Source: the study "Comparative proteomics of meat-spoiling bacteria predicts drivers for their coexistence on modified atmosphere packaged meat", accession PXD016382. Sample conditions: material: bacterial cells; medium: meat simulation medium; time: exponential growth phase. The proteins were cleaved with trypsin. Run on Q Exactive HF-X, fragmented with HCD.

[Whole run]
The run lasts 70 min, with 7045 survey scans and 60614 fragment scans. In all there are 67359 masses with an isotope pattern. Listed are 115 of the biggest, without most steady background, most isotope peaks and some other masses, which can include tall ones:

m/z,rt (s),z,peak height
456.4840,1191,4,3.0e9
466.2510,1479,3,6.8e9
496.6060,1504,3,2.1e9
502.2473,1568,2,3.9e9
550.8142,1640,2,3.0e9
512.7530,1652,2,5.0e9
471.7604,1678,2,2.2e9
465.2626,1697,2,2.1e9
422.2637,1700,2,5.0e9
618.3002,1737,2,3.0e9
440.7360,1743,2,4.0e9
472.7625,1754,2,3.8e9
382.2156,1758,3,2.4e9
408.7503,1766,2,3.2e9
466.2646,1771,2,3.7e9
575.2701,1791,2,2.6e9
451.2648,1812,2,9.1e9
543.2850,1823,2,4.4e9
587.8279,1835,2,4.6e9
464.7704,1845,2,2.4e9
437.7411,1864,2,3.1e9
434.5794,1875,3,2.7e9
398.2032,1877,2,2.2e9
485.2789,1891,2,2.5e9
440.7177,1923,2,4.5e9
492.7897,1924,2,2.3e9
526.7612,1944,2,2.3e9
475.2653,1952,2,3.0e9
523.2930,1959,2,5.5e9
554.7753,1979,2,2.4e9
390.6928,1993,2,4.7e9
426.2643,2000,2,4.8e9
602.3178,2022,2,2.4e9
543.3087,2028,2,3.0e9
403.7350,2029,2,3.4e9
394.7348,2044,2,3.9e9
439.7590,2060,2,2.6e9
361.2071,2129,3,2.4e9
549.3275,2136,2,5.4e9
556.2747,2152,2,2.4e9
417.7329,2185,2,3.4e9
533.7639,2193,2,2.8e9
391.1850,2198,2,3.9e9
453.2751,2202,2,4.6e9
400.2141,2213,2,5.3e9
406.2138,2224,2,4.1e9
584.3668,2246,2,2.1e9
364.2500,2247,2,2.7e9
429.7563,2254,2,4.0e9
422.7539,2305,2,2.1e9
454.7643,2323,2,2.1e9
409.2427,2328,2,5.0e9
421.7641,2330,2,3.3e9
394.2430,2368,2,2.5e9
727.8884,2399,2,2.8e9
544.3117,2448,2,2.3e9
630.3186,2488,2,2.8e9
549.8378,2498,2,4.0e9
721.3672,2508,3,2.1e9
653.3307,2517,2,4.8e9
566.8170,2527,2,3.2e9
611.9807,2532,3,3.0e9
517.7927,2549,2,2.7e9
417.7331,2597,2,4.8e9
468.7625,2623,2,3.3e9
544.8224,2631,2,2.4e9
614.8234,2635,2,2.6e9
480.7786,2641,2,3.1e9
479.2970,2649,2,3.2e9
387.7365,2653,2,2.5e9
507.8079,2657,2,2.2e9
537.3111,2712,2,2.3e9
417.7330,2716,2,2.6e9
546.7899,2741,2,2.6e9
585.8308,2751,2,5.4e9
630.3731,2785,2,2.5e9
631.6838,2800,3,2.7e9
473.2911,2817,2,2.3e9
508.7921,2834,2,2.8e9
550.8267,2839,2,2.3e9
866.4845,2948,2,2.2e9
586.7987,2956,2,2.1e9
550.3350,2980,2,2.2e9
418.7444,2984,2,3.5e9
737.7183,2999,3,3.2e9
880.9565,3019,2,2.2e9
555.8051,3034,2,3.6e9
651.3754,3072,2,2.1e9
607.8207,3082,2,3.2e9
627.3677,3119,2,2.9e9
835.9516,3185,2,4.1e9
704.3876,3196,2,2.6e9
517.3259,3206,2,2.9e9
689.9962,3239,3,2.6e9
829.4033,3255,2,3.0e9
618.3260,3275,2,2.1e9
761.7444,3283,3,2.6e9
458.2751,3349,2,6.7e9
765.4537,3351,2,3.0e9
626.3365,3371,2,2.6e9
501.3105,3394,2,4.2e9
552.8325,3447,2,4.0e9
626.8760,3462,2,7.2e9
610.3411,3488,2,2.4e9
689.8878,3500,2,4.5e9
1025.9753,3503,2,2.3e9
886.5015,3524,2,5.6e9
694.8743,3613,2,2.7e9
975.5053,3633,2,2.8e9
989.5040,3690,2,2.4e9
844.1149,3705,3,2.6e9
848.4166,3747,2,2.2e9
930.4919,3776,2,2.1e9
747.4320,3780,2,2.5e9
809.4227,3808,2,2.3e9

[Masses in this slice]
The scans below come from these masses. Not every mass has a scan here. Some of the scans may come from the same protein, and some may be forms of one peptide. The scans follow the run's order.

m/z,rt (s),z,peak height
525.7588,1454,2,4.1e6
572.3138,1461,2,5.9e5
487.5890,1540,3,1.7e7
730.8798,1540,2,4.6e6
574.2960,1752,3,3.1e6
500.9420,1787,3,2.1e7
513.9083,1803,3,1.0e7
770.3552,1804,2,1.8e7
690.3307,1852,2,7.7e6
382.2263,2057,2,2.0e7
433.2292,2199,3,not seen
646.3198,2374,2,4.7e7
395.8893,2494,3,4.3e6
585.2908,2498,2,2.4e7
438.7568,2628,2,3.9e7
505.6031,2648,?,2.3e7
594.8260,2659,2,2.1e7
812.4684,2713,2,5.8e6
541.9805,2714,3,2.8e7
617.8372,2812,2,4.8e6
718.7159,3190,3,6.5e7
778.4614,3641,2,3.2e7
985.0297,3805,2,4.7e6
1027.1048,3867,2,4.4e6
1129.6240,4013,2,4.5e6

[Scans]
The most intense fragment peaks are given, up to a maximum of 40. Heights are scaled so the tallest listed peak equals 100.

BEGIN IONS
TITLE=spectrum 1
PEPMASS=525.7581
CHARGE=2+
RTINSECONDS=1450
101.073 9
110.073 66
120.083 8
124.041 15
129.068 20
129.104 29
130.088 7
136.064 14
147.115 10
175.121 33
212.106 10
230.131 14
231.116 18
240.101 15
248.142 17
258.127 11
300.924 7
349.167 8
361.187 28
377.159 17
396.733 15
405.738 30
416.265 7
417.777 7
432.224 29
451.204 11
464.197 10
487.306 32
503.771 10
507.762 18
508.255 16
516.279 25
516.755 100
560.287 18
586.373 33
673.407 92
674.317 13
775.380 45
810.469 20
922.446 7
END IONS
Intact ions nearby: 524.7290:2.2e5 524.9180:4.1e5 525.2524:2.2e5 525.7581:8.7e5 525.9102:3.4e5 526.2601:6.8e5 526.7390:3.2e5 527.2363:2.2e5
Leading candidate: QFTNQAGER, probability 0.99
Source protein: Single-stranded DNA-binding protein (C122C_1584, A0ABP2BBP7)
Fragment ions: 101.073 is a1 | 120.083 is imm F | 175.121 is y1 | 248.142 is a2 | 258.127 is b2-H2O | 361.187 is y3 | 432.224 is y4 | 516.755 is p-H2O++ | 560.287 is y5 | 775.380 is y7 | 922.446 is y8

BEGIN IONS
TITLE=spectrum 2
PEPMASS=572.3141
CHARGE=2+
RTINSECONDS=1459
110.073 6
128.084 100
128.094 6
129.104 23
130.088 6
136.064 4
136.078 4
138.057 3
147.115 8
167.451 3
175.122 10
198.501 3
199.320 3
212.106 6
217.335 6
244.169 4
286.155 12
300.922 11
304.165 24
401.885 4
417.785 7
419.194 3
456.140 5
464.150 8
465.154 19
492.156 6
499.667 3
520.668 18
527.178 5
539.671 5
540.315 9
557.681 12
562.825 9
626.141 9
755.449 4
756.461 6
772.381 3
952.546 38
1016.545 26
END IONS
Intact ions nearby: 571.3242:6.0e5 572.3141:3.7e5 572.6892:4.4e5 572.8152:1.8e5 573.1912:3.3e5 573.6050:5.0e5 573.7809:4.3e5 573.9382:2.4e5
Leading candidate: unidentified

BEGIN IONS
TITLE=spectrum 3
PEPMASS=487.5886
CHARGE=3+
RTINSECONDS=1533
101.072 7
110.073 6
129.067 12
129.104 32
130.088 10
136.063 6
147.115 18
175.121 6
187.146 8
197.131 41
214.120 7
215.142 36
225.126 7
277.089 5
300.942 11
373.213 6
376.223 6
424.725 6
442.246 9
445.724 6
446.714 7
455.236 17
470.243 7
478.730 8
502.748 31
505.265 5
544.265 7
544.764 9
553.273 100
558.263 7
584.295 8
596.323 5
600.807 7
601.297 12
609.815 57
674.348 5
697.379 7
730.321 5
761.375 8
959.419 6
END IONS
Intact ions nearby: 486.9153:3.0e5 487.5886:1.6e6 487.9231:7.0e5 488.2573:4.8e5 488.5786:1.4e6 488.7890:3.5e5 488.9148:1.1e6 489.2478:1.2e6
Leading candidate: EILTNNRDETQK, probability 0.99
Source protein: tRNA threonylcarbamoyladenosine biosynthesis protein TsaE (tsaE, A0A9Q3SUW1)
Fragment ions: 101.072 is imm Q | 129.104 is y1-H2O | 130.088 is y1-NH3 | 147.115 is y1 | 215.142 is a2 | 225.126 is b2-H2O | 376.223 is y3 | 445.724 is y7++ | 502.748 is y8++ | 505.265 is y4 | 544.265 is y9-H2O++ | 544.764 is y9-NH3++ | 553.273 is y9++ | 600.807 is y10-H2O++ | 601.297 is y10-NH3++ | 609.815 is y10++

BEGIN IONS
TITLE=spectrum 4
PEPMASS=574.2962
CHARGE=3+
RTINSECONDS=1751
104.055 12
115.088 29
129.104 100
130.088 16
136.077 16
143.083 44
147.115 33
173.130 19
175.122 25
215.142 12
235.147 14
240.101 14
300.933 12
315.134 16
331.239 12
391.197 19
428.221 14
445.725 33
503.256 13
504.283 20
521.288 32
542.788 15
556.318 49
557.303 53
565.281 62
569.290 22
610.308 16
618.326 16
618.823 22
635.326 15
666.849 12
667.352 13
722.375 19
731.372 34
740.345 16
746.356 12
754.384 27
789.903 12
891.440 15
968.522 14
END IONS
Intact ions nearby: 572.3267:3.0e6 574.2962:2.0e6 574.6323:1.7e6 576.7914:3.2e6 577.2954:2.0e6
Leading candidate: MKEILTN[Deamidated]NRDETQK, probability 0.45; alternatively MKEILTNN[Deamidated]RDETQK, probability 0.20; alternatively MKEILTNNRDETQ[Deamidated]K, probability 0.05
The doubt is over which residue is modified.
Source protein: tRNA threonylcarbamoyladenosine biosynthesis protein TsaE (tsaE, A0A9Q3SUW1), if the peptide is right
Fragment ions (top candidate): 104.055 is imm M | 129.104 is y1-H2O | 130.088 is y1-NH3 | 147.115 is y1 | 445.725 is y7++ | 542.788 is b9-NH3++ | 610.308 is y10++ | 666.849 is y11++ | 667.352 is y11++ isotope | 731.372 is y12++

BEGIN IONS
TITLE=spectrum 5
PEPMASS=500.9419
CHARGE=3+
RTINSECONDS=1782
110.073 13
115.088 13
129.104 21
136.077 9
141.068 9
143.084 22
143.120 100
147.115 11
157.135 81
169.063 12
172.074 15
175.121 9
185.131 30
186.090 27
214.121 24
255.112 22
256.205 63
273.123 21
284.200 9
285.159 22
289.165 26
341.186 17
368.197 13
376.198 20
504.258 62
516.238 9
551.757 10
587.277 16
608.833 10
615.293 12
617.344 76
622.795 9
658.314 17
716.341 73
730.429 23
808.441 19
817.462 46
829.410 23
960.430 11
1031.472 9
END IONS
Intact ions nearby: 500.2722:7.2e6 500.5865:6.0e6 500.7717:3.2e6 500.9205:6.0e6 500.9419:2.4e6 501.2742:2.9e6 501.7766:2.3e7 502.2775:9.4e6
Leading candidate: NGIVTHAPLAQDHK, probability 0.90
Source protein: Phosphoribosylamine--glycine ligase (purD, A0A9Q3SZA5)
Fragment ions: 110.073 is imm H | 129.104 is y1-H2O | 147.115 is y1 | 172.074 is b2 | 285.159 is b3 | 608.833 is y11++ | 808.441 is y7

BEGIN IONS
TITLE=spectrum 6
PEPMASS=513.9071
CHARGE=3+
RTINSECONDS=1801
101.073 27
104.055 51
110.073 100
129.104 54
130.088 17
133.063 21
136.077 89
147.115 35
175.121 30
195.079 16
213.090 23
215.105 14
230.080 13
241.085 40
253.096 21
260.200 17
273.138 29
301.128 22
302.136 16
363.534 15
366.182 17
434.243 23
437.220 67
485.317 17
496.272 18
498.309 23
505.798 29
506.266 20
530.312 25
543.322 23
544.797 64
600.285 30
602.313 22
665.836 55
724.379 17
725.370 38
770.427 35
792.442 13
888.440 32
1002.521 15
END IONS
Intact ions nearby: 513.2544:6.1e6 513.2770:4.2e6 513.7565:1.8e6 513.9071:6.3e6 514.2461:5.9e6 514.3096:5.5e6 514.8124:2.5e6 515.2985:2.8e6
Leading candidate: HDIAYQAVNHEEN, probability 0.90
Source protein: Phosphoribosylamine--glycine ligase (purD, A0A9Q3SZA5)
Fragment ions: 101.073 is imm Q | 110.073 is imm H | 133.063 is y1 | 136.077 is imm Y | 253.096 is b2 | 366.182 is b3 | 437.220 is b4 | 600.285 is b5

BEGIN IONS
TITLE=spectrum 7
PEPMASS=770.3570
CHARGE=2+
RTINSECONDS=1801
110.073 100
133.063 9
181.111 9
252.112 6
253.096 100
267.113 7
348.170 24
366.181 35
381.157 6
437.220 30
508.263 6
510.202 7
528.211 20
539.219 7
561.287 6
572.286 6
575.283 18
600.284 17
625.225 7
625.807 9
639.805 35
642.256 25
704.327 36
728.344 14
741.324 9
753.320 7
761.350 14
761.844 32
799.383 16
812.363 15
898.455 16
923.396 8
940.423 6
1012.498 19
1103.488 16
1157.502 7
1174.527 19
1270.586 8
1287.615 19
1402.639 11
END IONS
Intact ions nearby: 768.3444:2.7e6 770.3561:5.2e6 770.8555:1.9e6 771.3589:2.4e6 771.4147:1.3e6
Same neutral mass as scan 6, in a different charge state and at about the same time. Recurring here: scan 6's b2, b3, b4, b5 and y1.
Leading candidate: HDIAYQAVNHEEN, probability 0.99
Source protein: Phosphoribosylamine--glycine ligase (purD, A0A9Q3SZA5)
Fragment ions: 110.073 is imm H | 133.063 is y1 | 252.112 is int NH | 253.096 is b2 | 267.113 is int HE | 348.170 is b3-H2O | 366.181 is b3 | 381.157 is int NHE | 437.220 is b4 | 510.202 is y4-H2O | 528.211 is y4 | 572.286 is a5 | 575.283 is b10++ | 600.284 is b5 | 625.225 is y5-NH3 | 639.805 is b11++ | 642.256 is y5 | 704.327 is b12++ | 728.344 is b6 | 741.324 is y6 | 761.350 is p-H2O++ | 761.844 is p-NH3++ | 799.383 is b7 | 812.363 is y7 | 898.455 is b8 | 923.396 is y8-NH3 | 940.423 is y8 | 1012.498 is b9 | 1103.488 is y9 | 1157.502 is y10-NH3 | 1174.527 is y10 | 1270.586 is y11-NH3 | 1287.615 is y11 | 1402.639 is y12

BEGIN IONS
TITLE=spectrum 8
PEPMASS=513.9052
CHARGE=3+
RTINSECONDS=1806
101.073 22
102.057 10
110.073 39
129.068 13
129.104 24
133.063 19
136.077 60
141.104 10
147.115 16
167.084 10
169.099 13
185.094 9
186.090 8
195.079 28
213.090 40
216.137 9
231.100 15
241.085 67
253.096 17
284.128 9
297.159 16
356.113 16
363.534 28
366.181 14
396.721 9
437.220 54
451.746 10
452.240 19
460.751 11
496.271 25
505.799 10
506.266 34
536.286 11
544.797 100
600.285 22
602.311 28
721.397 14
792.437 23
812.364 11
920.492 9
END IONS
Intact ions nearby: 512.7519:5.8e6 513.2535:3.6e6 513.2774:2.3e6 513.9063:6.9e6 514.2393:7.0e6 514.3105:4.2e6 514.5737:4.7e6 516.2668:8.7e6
Same neutral mass as scan 7, at another charge and at about the same time. Shared peaks include that scan's b2, b3, b4, b5, y1 and y7.
Leading candidate: HDIAYQAVNHEEN, probability 0.99
Source protein: Phosphoribosylamine--glycine ligase (purD, A0A9Q3SZA5)
Fragment ions: 101.073 is imm Q | 102.057 is imm E | 110.073 is imm H | 133.063 is y1 | 136.077 is imm Y | 253.096 is b2 | 366.181 is b3 | 437.220 is b4 | 600.285 is b5 | 812.364 is y7

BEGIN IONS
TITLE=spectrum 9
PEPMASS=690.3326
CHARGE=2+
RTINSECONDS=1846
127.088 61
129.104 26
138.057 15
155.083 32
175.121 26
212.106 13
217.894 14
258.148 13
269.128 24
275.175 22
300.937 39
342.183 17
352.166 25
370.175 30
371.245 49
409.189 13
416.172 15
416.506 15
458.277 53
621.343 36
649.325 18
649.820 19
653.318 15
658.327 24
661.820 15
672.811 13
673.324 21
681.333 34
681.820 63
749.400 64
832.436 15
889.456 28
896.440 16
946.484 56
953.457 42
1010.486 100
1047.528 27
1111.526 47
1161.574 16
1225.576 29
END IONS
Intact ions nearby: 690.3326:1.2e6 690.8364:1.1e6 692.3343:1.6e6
Leading candidate: GPNTGGM[Oxidation]GAYSPVR, probability 0.99
Source protein: Phosphoribosylamine--glycine ligase (purD, A0A9Q3SZA5)
Fragment ions: 127.088 is a2 | 155.083 is b2 | 175.121 is y1 | 212.106 is int PN | 269.128 is b3 | 342.183 is a4 | 352.166 is b4-H2O | 370.175 is b4 | 371.245 is y3 | 409.189 is b5-H2O | 458.277 is y4 | 621.343 is y5 | 658.327 is p-CH4SO++ | 661.820 is y13++ | 681.820 is p-NH3++ | 749.400 is y7 | 832.436 is y8-CH4SO | 889.456 is y9-CH4SO | 896.440 is y8 | 946.484 is y10-CH4SO | 953.457 is y9 | 1010.486 is y10 | 1047.528 is y11-CH4SO | 1111.526 is y11 | 1161.574 is y12-CH4SO | 1225.576 is y12

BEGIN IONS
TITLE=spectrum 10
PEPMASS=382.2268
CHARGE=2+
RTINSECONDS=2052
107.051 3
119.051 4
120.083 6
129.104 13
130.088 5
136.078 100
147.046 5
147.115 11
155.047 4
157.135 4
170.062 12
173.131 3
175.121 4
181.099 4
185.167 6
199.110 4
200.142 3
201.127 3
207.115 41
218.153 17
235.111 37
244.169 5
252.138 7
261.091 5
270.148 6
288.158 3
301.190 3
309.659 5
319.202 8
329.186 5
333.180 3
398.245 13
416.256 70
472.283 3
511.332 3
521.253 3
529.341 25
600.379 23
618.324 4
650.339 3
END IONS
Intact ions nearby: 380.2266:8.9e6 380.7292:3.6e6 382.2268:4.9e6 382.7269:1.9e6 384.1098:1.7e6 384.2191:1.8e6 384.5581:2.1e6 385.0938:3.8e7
Leading candidate: YAIPTAK, probability 0.99
Source protein: Phosphoribosylamine--glycine ligase (purD, A0A9Q3SZA5)
Fragment ions: 129.104 is y1-H2O | 130.088 is y1-NH3 | 136.078 is imm Y | 147.115 is y1 | 181.099 is int PT-H2O | 199.110 is int PT | 200.142 is y2-H2O | 201.127 is y2-NH3 | 207.115 is a2 | 218.153 is y2 | 235.111 is b2 | 252.138 is int PTA-H2O | 270.148 is int PTA | 301.190 is y3-H2O | 319.202 is y3 | 398.245 is y4-H2O | 416.256 is y4 | 511.332 is y5-H2O | 529.341 is y5 | 600.379 is y6

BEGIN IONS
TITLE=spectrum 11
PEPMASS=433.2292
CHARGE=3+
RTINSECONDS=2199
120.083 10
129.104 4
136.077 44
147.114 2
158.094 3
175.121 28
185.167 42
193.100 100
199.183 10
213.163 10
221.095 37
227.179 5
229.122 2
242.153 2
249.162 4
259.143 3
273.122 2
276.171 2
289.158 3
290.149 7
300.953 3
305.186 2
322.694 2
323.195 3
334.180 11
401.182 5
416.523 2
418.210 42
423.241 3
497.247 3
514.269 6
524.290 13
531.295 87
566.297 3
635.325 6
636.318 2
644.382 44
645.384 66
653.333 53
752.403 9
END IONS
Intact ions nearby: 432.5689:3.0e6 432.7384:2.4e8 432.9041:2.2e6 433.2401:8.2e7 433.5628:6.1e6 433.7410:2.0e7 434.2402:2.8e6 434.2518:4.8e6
Leading candidate: KAAENFANFTGK, probability 0.90
Source protein: Single-stranded DNA-binding protein (C122C_1584, A0ABP2BBP7)
Fragment ions: 120.083 is imm F | 129.104 is y1-H2O | 147.114 is y1 | 305.186 is y3 | 497.247 is b9++ | 514.269 is b5 | 566.297 is y5

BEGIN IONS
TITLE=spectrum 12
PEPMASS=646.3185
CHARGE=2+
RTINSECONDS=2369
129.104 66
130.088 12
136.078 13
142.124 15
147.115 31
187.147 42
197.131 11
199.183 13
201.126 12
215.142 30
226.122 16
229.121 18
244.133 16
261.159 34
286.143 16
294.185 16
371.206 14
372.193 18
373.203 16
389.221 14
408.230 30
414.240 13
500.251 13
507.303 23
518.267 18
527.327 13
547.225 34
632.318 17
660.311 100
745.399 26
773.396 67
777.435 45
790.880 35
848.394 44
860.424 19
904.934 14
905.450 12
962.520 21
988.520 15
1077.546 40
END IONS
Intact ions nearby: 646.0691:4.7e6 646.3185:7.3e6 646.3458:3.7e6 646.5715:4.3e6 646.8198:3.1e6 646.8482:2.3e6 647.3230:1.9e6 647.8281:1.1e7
Leading candidate: VNSMDMPKDVR, probability 0.50
Source protein: Primosomal protein DnaI (dnaI, A0AAW9JTC8, Carnobacterium maltaromaticum), if the peptide is right
Fragment ions: 371.206 is y3-H2O | 373.203 is y6++ | 745.399 is y6 | 860.424 is y7

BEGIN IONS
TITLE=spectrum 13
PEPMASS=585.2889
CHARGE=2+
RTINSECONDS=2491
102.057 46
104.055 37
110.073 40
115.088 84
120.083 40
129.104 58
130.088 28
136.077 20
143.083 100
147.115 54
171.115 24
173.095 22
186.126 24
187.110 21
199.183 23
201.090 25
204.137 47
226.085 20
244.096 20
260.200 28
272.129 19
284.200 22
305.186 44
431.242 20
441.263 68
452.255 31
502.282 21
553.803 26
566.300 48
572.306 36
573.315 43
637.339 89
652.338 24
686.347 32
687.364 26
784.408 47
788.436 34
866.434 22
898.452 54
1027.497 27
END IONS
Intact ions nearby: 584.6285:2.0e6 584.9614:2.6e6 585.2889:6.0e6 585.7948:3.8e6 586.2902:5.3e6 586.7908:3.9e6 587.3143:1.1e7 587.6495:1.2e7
Against scan 11, the neutral mass is about 128.10 Da lighter. The peaks in common include that scan's y1, y3 and y5.
Leading candidate: AAENFANFTGK, probability 0.99
Source protein: Single-stranded DNA-binding protein (C122C_1584, A0ABP2BBP7)
Fragment ions: 102.057 is imm E | 115.088 is a2 | 120.083 is imm F | 129.104 is y1-H2O | 130.088 is y1-NH3 | 143.083 is b2 | 147.115 is y1 | 173.095 is int AE-CO | 186.126 is y2-H2O | 187.110 is y2-NH3 | 201.090 is int AE | 204.137 is y2 | 226.085 is int EN-H2O | 244.096 is int EN | 272.129 is b3 | 305.186 is y3 | 452.255 is y4 | 566.300 is y5 | 637.339 is y6 | 784.408 is y7 | 898.452 is y8 | 1027.497 is y9

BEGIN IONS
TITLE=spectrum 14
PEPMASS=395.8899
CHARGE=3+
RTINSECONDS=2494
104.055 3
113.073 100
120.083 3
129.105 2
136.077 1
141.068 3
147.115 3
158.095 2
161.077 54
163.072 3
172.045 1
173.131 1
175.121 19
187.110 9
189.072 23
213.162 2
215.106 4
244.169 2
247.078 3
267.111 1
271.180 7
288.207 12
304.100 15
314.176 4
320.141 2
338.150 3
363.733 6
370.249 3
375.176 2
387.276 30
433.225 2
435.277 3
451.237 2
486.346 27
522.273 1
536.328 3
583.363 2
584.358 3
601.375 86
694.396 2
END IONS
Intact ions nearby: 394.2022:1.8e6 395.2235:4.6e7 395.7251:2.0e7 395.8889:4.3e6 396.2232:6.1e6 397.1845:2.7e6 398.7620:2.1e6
Leading candidate: EHALAQTFLR, probability 0.90
Source protein: Phosphoribosylamine--glycine ligase (purD, A0A9Q3SZA5)
Fragment ions: 120.083 is imm F | 158.095 is y1-NH3 | 175.121 is y1 | 267.111 is b2 | 271.180 is y2-NH3 | 288.207 is y2 | 320.141 is b3-H2O | 338.150 is b3 | 433.225 is b4-H2O | 435.277 is y3 | 451.237 is b4 | 522.273 is b5 | 536.328 is y4
Probably mixed in: GMDVVLR (2+), giving 189.072 is b2 | 304.100 is b3 | 387.276 is y3 | 486.346 is y4 | 601.375 is y5

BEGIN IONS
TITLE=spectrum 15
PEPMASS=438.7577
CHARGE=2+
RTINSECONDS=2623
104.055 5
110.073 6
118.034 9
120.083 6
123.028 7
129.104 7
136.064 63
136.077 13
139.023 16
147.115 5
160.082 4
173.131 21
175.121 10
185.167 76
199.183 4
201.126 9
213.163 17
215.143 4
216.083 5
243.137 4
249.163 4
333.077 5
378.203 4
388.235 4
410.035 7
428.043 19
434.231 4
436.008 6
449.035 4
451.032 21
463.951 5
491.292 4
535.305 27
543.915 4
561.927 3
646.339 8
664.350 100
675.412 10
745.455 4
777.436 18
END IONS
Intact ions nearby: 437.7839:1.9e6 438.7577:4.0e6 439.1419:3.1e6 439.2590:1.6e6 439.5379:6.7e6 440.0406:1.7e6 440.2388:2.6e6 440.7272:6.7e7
Leading candidate: VIEFNVR, probability 0.99
Source protein: Phosphoribosylamine--glycine ligase (purD, A0A9Q3SZA5)
Fragment ions: 120.083 is imm F | 175.121 is y1 | 185.167 is a2 | 213.163 is b2 | 215.143 is int IE-CO | 243.137 is int IE | 388.235 is y3 | 535.305 is y4 | 646.339 is y5-H2O | 664.350 is y5 | 777.436 is y6

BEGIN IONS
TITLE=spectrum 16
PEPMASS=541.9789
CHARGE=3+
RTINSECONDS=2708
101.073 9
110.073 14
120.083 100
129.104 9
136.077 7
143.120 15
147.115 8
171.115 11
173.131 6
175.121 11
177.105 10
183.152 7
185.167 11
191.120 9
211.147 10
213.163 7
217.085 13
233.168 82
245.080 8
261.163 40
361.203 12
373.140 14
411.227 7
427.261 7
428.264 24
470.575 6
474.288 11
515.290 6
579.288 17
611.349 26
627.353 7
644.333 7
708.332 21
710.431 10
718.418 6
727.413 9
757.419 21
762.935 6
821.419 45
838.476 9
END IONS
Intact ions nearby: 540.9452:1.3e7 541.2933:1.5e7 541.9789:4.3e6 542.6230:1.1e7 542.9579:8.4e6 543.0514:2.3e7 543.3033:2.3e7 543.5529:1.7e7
Leading candidate: VATVVAHDISATLAQK, probability 0.90
Source protein: Phosphoribosylamine--glycine ligase (purD, A0A9Q3SZA5)
Fragment ions: 101.073 is imm Q | 110.073 is imm H | 129.104 is y1-H2O | 143.120 is a2 | 147.115 is y1 | 171.115 is b2 | 627.353 is y12++ | 718.418 is y7 | 727.413 is y14++ | 762.935 is y15++

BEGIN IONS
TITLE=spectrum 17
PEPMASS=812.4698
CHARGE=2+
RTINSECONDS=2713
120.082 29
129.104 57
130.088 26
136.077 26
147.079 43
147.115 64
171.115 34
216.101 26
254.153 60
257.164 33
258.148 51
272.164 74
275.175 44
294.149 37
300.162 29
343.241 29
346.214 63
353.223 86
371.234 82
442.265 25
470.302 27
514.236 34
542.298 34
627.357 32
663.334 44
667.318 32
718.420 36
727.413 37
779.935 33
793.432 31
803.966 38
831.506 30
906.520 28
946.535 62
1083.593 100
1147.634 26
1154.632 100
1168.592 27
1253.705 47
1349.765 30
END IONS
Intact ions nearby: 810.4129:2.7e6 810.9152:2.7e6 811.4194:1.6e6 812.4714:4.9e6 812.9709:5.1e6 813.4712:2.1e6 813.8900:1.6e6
The same neutral mass as scan 16, at another charge and at about the same time. Shared peaks include that scan's b2, y1, y7, y12++ and y14++.
Leading candidate: VATVVAHDISATLAQK, probability 0.99
Source protein: Phosphoribosylamine--glycine ligase (purD, A0A9Q3SZA5)
Fragment ions: 129.104 is y1-H2O | 130.088 is y1-NH3 | 147.115 is y1 | 171.115 is b2 | 254.153 is b3-H2O | 257.164 is y2-H2O | 258.148 is y2-NH3 | 272.164 is b3 | 275.175 is y2 | 343.241 is a4 | 346.214 is y3 | 353.223 is b4-H2O | 371.234 is b4 | 470.302 is b5 | 542.298 is y10++ | 627.357 is y12++ | 718.420 is y7 | 727.413 is y14++ | 793.432 is b8 | 831.506 is y8 | 906.520 is b9 | 946.535 is y9 | 1083.593 is y10 | 1147.634 is b12-H2O | 1154.632 is y11 | 1253.705 is y12 | 1349.765 is b14

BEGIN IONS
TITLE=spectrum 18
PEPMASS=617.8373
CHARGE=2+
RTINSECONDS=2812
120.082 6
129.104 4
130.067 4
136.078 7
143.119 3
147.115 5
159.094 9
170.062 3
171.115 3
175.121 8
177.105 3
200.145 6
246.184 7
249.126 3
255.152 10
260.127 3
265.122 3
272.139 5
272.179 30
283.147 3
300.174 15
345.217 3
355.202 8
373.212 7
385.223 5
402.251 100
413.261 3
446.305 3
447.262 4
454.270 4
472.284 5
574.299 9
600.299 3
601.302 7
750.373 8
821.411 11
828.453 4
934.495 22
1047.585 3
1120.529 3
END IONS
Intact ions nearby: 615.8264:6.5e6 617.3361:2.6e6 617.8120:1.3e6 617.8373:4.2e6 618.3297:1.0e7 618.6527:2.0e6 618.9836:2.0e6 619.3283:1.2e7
Leading candidate: not identified

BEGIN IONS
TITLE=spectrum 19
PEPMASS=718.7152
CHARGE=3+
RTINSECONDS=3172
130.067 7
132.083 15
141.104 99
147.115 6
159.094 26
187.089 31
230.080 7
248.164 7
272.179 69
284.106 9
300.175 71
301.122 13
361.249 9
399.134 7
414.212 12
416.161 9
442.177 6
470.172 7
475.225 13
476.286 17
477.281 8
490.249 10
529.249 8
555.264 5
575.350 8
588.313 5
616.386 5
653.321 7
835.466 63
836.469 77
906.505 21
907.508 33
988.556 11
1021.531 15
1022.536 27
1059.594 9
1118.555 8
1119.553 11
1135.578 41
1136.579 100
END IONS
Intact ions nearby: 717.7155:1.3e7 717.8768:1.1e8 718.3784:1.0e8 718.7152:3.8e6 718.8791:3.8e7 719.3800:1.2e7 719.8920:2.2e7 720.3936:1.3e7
Leading candidate: no confident match

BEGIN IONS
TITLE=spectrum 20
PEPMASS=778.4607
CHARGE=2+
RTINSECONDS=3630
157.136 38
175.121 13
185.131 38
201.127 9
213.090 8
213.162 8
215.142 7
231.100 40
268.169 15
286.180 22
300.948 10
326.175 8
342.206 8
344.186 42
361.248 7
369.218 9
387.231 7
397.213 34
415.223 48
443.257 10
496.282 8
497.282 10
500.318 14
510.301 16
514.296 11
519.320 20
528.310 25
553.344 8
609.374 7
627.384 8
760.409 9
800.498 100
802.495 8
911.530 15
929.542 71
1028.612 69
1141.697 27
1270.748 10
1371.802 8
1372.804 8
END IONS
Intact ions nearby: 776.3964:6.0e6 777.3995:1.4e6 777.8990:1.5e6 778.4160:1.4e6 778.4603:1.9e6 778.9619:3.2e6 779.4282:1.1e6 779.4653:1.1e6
Leading candidate: AITELVEPAISALTK, probability 0.99
Source protein: Phosphoribosylamine--glycine ligase (purD, A0A9Q3SZA5)
Fragment ions: 157.136 is a2 | 185.131 is b2 | 201.127 is int IS | 213.090 is int TE-H2O | 213.162 is int LV | 215.142 is int IT | 231.100 is int TE | 268.169 is b3-H2O | 286.180 is b3 | 326.175 is int VEP | 342.206 is int ELV | 344.186 is int ITE | 361.248 is y3 | 369.218 is int PAIS | 387.231 is a4 | 397.213 is b4-H2O | 415.223 is b4 | 443.257 is int TELV | 500.318 is a5 | 510.301 is b5-H2O | 519.320 is y5 | 528.310 is b5 | 553.344 is int PAISAL | 609.374 is b6-H2O | 627.384 is b6 | 800.498 is y8 | 911.530 is y9-H2O | 929.542 is y9 | 1028.612 is y10 | 1141.697 is y11 | 1270.748 is y12 | 1371.802 is y13 | 1372.804 is y13 isotope

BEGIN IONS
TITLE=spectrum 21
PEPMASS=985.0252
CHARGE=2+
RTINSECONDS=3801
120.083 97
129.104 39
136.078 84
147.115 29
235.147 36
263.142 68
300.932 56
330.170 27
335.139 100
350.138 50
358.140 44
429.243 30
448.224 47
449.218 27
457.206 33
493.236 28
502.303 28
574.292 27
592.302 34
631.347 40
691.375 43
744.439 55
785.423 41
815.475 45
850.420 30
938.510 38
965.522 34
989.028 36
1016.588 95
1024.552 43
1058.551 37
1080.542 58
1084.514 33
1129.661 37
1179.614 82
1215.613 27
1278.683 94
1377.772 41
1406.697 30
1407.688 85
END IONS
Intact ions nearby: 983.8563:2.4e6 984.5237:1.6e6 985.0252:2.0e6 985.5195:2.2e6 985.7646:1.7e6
Leading candidate: VYVTEVVVDNFSLLESR, probability 0.90
Source protein: Single-stranded DNA-binding protein (C122C_1584, A0ABP2BBP7)
Fragment ions: 120.083 is imm F | 136.078 is imm Y | 235.147 is a2 | 263.142 is b2 | 330.170 is int VTE | 493.236 is int YVTE | 574.292 is b5-H2O | 592.302 is b5 | 691.375 is b6 | 965.522 is y8 | 1080.542 is y9 | 1179.614 is y10 | 1278.683 is y11

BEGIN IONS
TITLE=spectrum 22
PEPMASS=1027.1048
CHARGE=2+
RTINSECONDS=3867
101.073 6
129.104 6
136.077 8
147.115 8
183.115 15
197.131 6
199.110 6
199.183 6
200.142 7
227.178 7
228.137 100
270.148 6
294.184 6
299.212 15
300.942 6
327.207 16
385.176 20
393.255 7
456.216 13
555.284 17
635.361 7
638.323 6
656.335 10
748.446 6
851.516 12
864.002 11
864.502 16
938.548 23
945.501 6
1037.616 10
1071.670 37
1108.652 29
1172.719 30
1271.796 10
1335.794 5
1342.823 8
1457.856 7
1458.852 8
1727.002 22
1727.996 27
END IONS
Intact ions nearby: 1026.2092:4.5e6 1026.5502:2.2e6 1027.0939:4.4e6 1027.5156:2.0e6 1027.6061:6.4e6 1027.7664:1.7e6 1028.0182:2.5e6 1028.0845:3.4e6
Leading candidate: GAVVPTVDAVAPLIINFAGVK isolated at M+2, probability 0.80
Source protein: a variant or close relative of Phosphoribosylamine--glycine ligase (purD, A0A9Q3SZA5), if the peptide is right
Fragment ions: 101.073 is a2 | 129.104 is y1-H2O | 147.115 is y1 | 200.142 is a3 | 228.137 is b3 | 299.212 is a4 | 327.207 is b4 | 635.361 is y6 | 748.446 is y7 | 1071.670 is y10

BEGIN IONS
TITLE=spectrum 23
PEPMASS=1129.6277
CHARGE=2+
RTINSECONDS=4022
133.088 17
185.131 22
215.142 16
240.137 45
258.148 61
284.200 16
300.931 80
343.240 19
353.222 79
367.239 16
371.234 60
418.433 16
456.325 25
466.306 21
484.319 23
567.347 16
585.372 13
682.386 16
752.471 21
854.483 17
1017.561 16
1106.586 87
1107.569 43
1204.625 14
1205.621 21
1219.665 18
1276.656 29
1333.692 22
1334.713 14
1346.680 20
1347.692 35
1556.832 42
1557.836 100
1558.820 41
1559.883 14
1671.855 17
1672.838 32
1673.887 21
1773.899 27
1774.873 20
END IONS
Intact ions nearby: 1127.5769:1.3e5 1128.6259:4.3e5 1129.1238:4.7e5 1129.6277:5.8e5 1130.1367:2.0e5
Leading candidate: GVTILTDPIAASTYLTDLYTK isolated at M+2, probability 0.90
Source protein: Phosphoribosylamine--glycine ligase (purD, A0A9Q3SZA5)
Fragment ions: 240.137 is b3-H2O | 258.148 is b3 | 343.240 is a4 | 353.222 is b4-H2O | 371.234 is b4 | 456.325 is a5 | 466.306 is b5-H2O | 484.319 is b5 | 567.347 is b6-H2O | 585.372 is b6 | 682.386 is b7-H2O | 1204.625 is y10 | 1205.621 is y10 isotope | 1346.680 is y12 | 1347.692 is y12 isotope | 1556.832 is y14 | 1557.836 is y14 isotope | 1671.855 is y15

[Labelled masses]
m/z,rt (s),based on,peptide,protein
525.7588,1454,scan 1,QFTNQAGER,Single-stranded DNA-binding protein (A0ABP2BBP7)
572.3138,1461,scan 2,no label,-
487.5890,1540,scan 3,EILTNNRDETQK,tsaE
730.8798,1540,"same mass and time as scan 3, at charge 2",EILTNNRDETQK,tsaE
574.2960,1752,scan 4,MKEILTN[Deamidated]NRDETQK (only a guess),"tsaE, if the peptide is right"
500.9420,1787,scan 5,NGIVTHAPLAQDHK,purD
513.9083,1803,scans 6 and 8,HDIAYQAVNHEEN,purD
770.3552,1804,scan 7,HDIAYQAVNHEEN,purD
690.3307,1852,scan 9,GPNTGGM[Oxidation]GAYSPVR,purD
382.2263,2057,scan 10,YAIPTAK,purD
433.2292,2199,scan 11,KAAENFANFTGK,Single-stranded DNA-binding protein (A0ABP2BBP7)
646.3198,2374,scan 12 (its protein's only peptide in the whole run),VNSMDMPKDVR (only a guess),"dnaI, if the peptide is right (rests on one peptide)"
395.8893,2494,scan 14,EHALAQTFLR,purD
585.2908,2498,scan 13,AAENFANFTGK,Single-stranded DNA-binding protein (A0ABP2BBP7)
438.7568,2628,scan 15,VIEFNVR,purD
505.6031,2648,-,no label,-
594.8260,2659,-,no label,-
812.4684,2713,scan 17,VATVVAHDISATLAQK,purD
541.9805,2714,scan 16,VATVVAHDISATLAQK,purD
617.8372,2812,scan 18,no label,-
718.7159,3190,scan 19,no label,-
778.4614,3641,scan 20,AITELVEPAISALTK,purD
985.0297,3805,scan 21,VYVTEVVVDNFSLLESR,Single-stranded DNA-binding protein (A0ABP2BBP7)
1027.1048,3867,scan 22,GAVVPTVDAVAPLIINFAGVK isolated at M+2 (uncertain),"a variant or close relative of purD, if the peptide is right"
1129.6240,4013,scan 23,GVTILTDPIAASTYLTDLYTK isolated at M+2,purD

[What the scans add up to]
- Scans 1, 11, 13 and 21: 4 peptides of Single-stranded DNA-binding protein (C122C_1584, A0ABP2BBP7). These scans cover residues 36-44, 56-67 and 90-106 of its 180 residues.
- Scans 5, 6, 7, 8, 9, 10, 14, 15, 16, 17, 20 and 23: 9 peptides of Phosphoribosylamine--glycine ligase (purD, A0A9Q3SZA5). These scans cover residues 13-22, 115-121, 154-174, 200-213, 221-234, 244-258, 280-286, 372-387 and 404-416 of its 416 residues. Scan 22 may belong here too.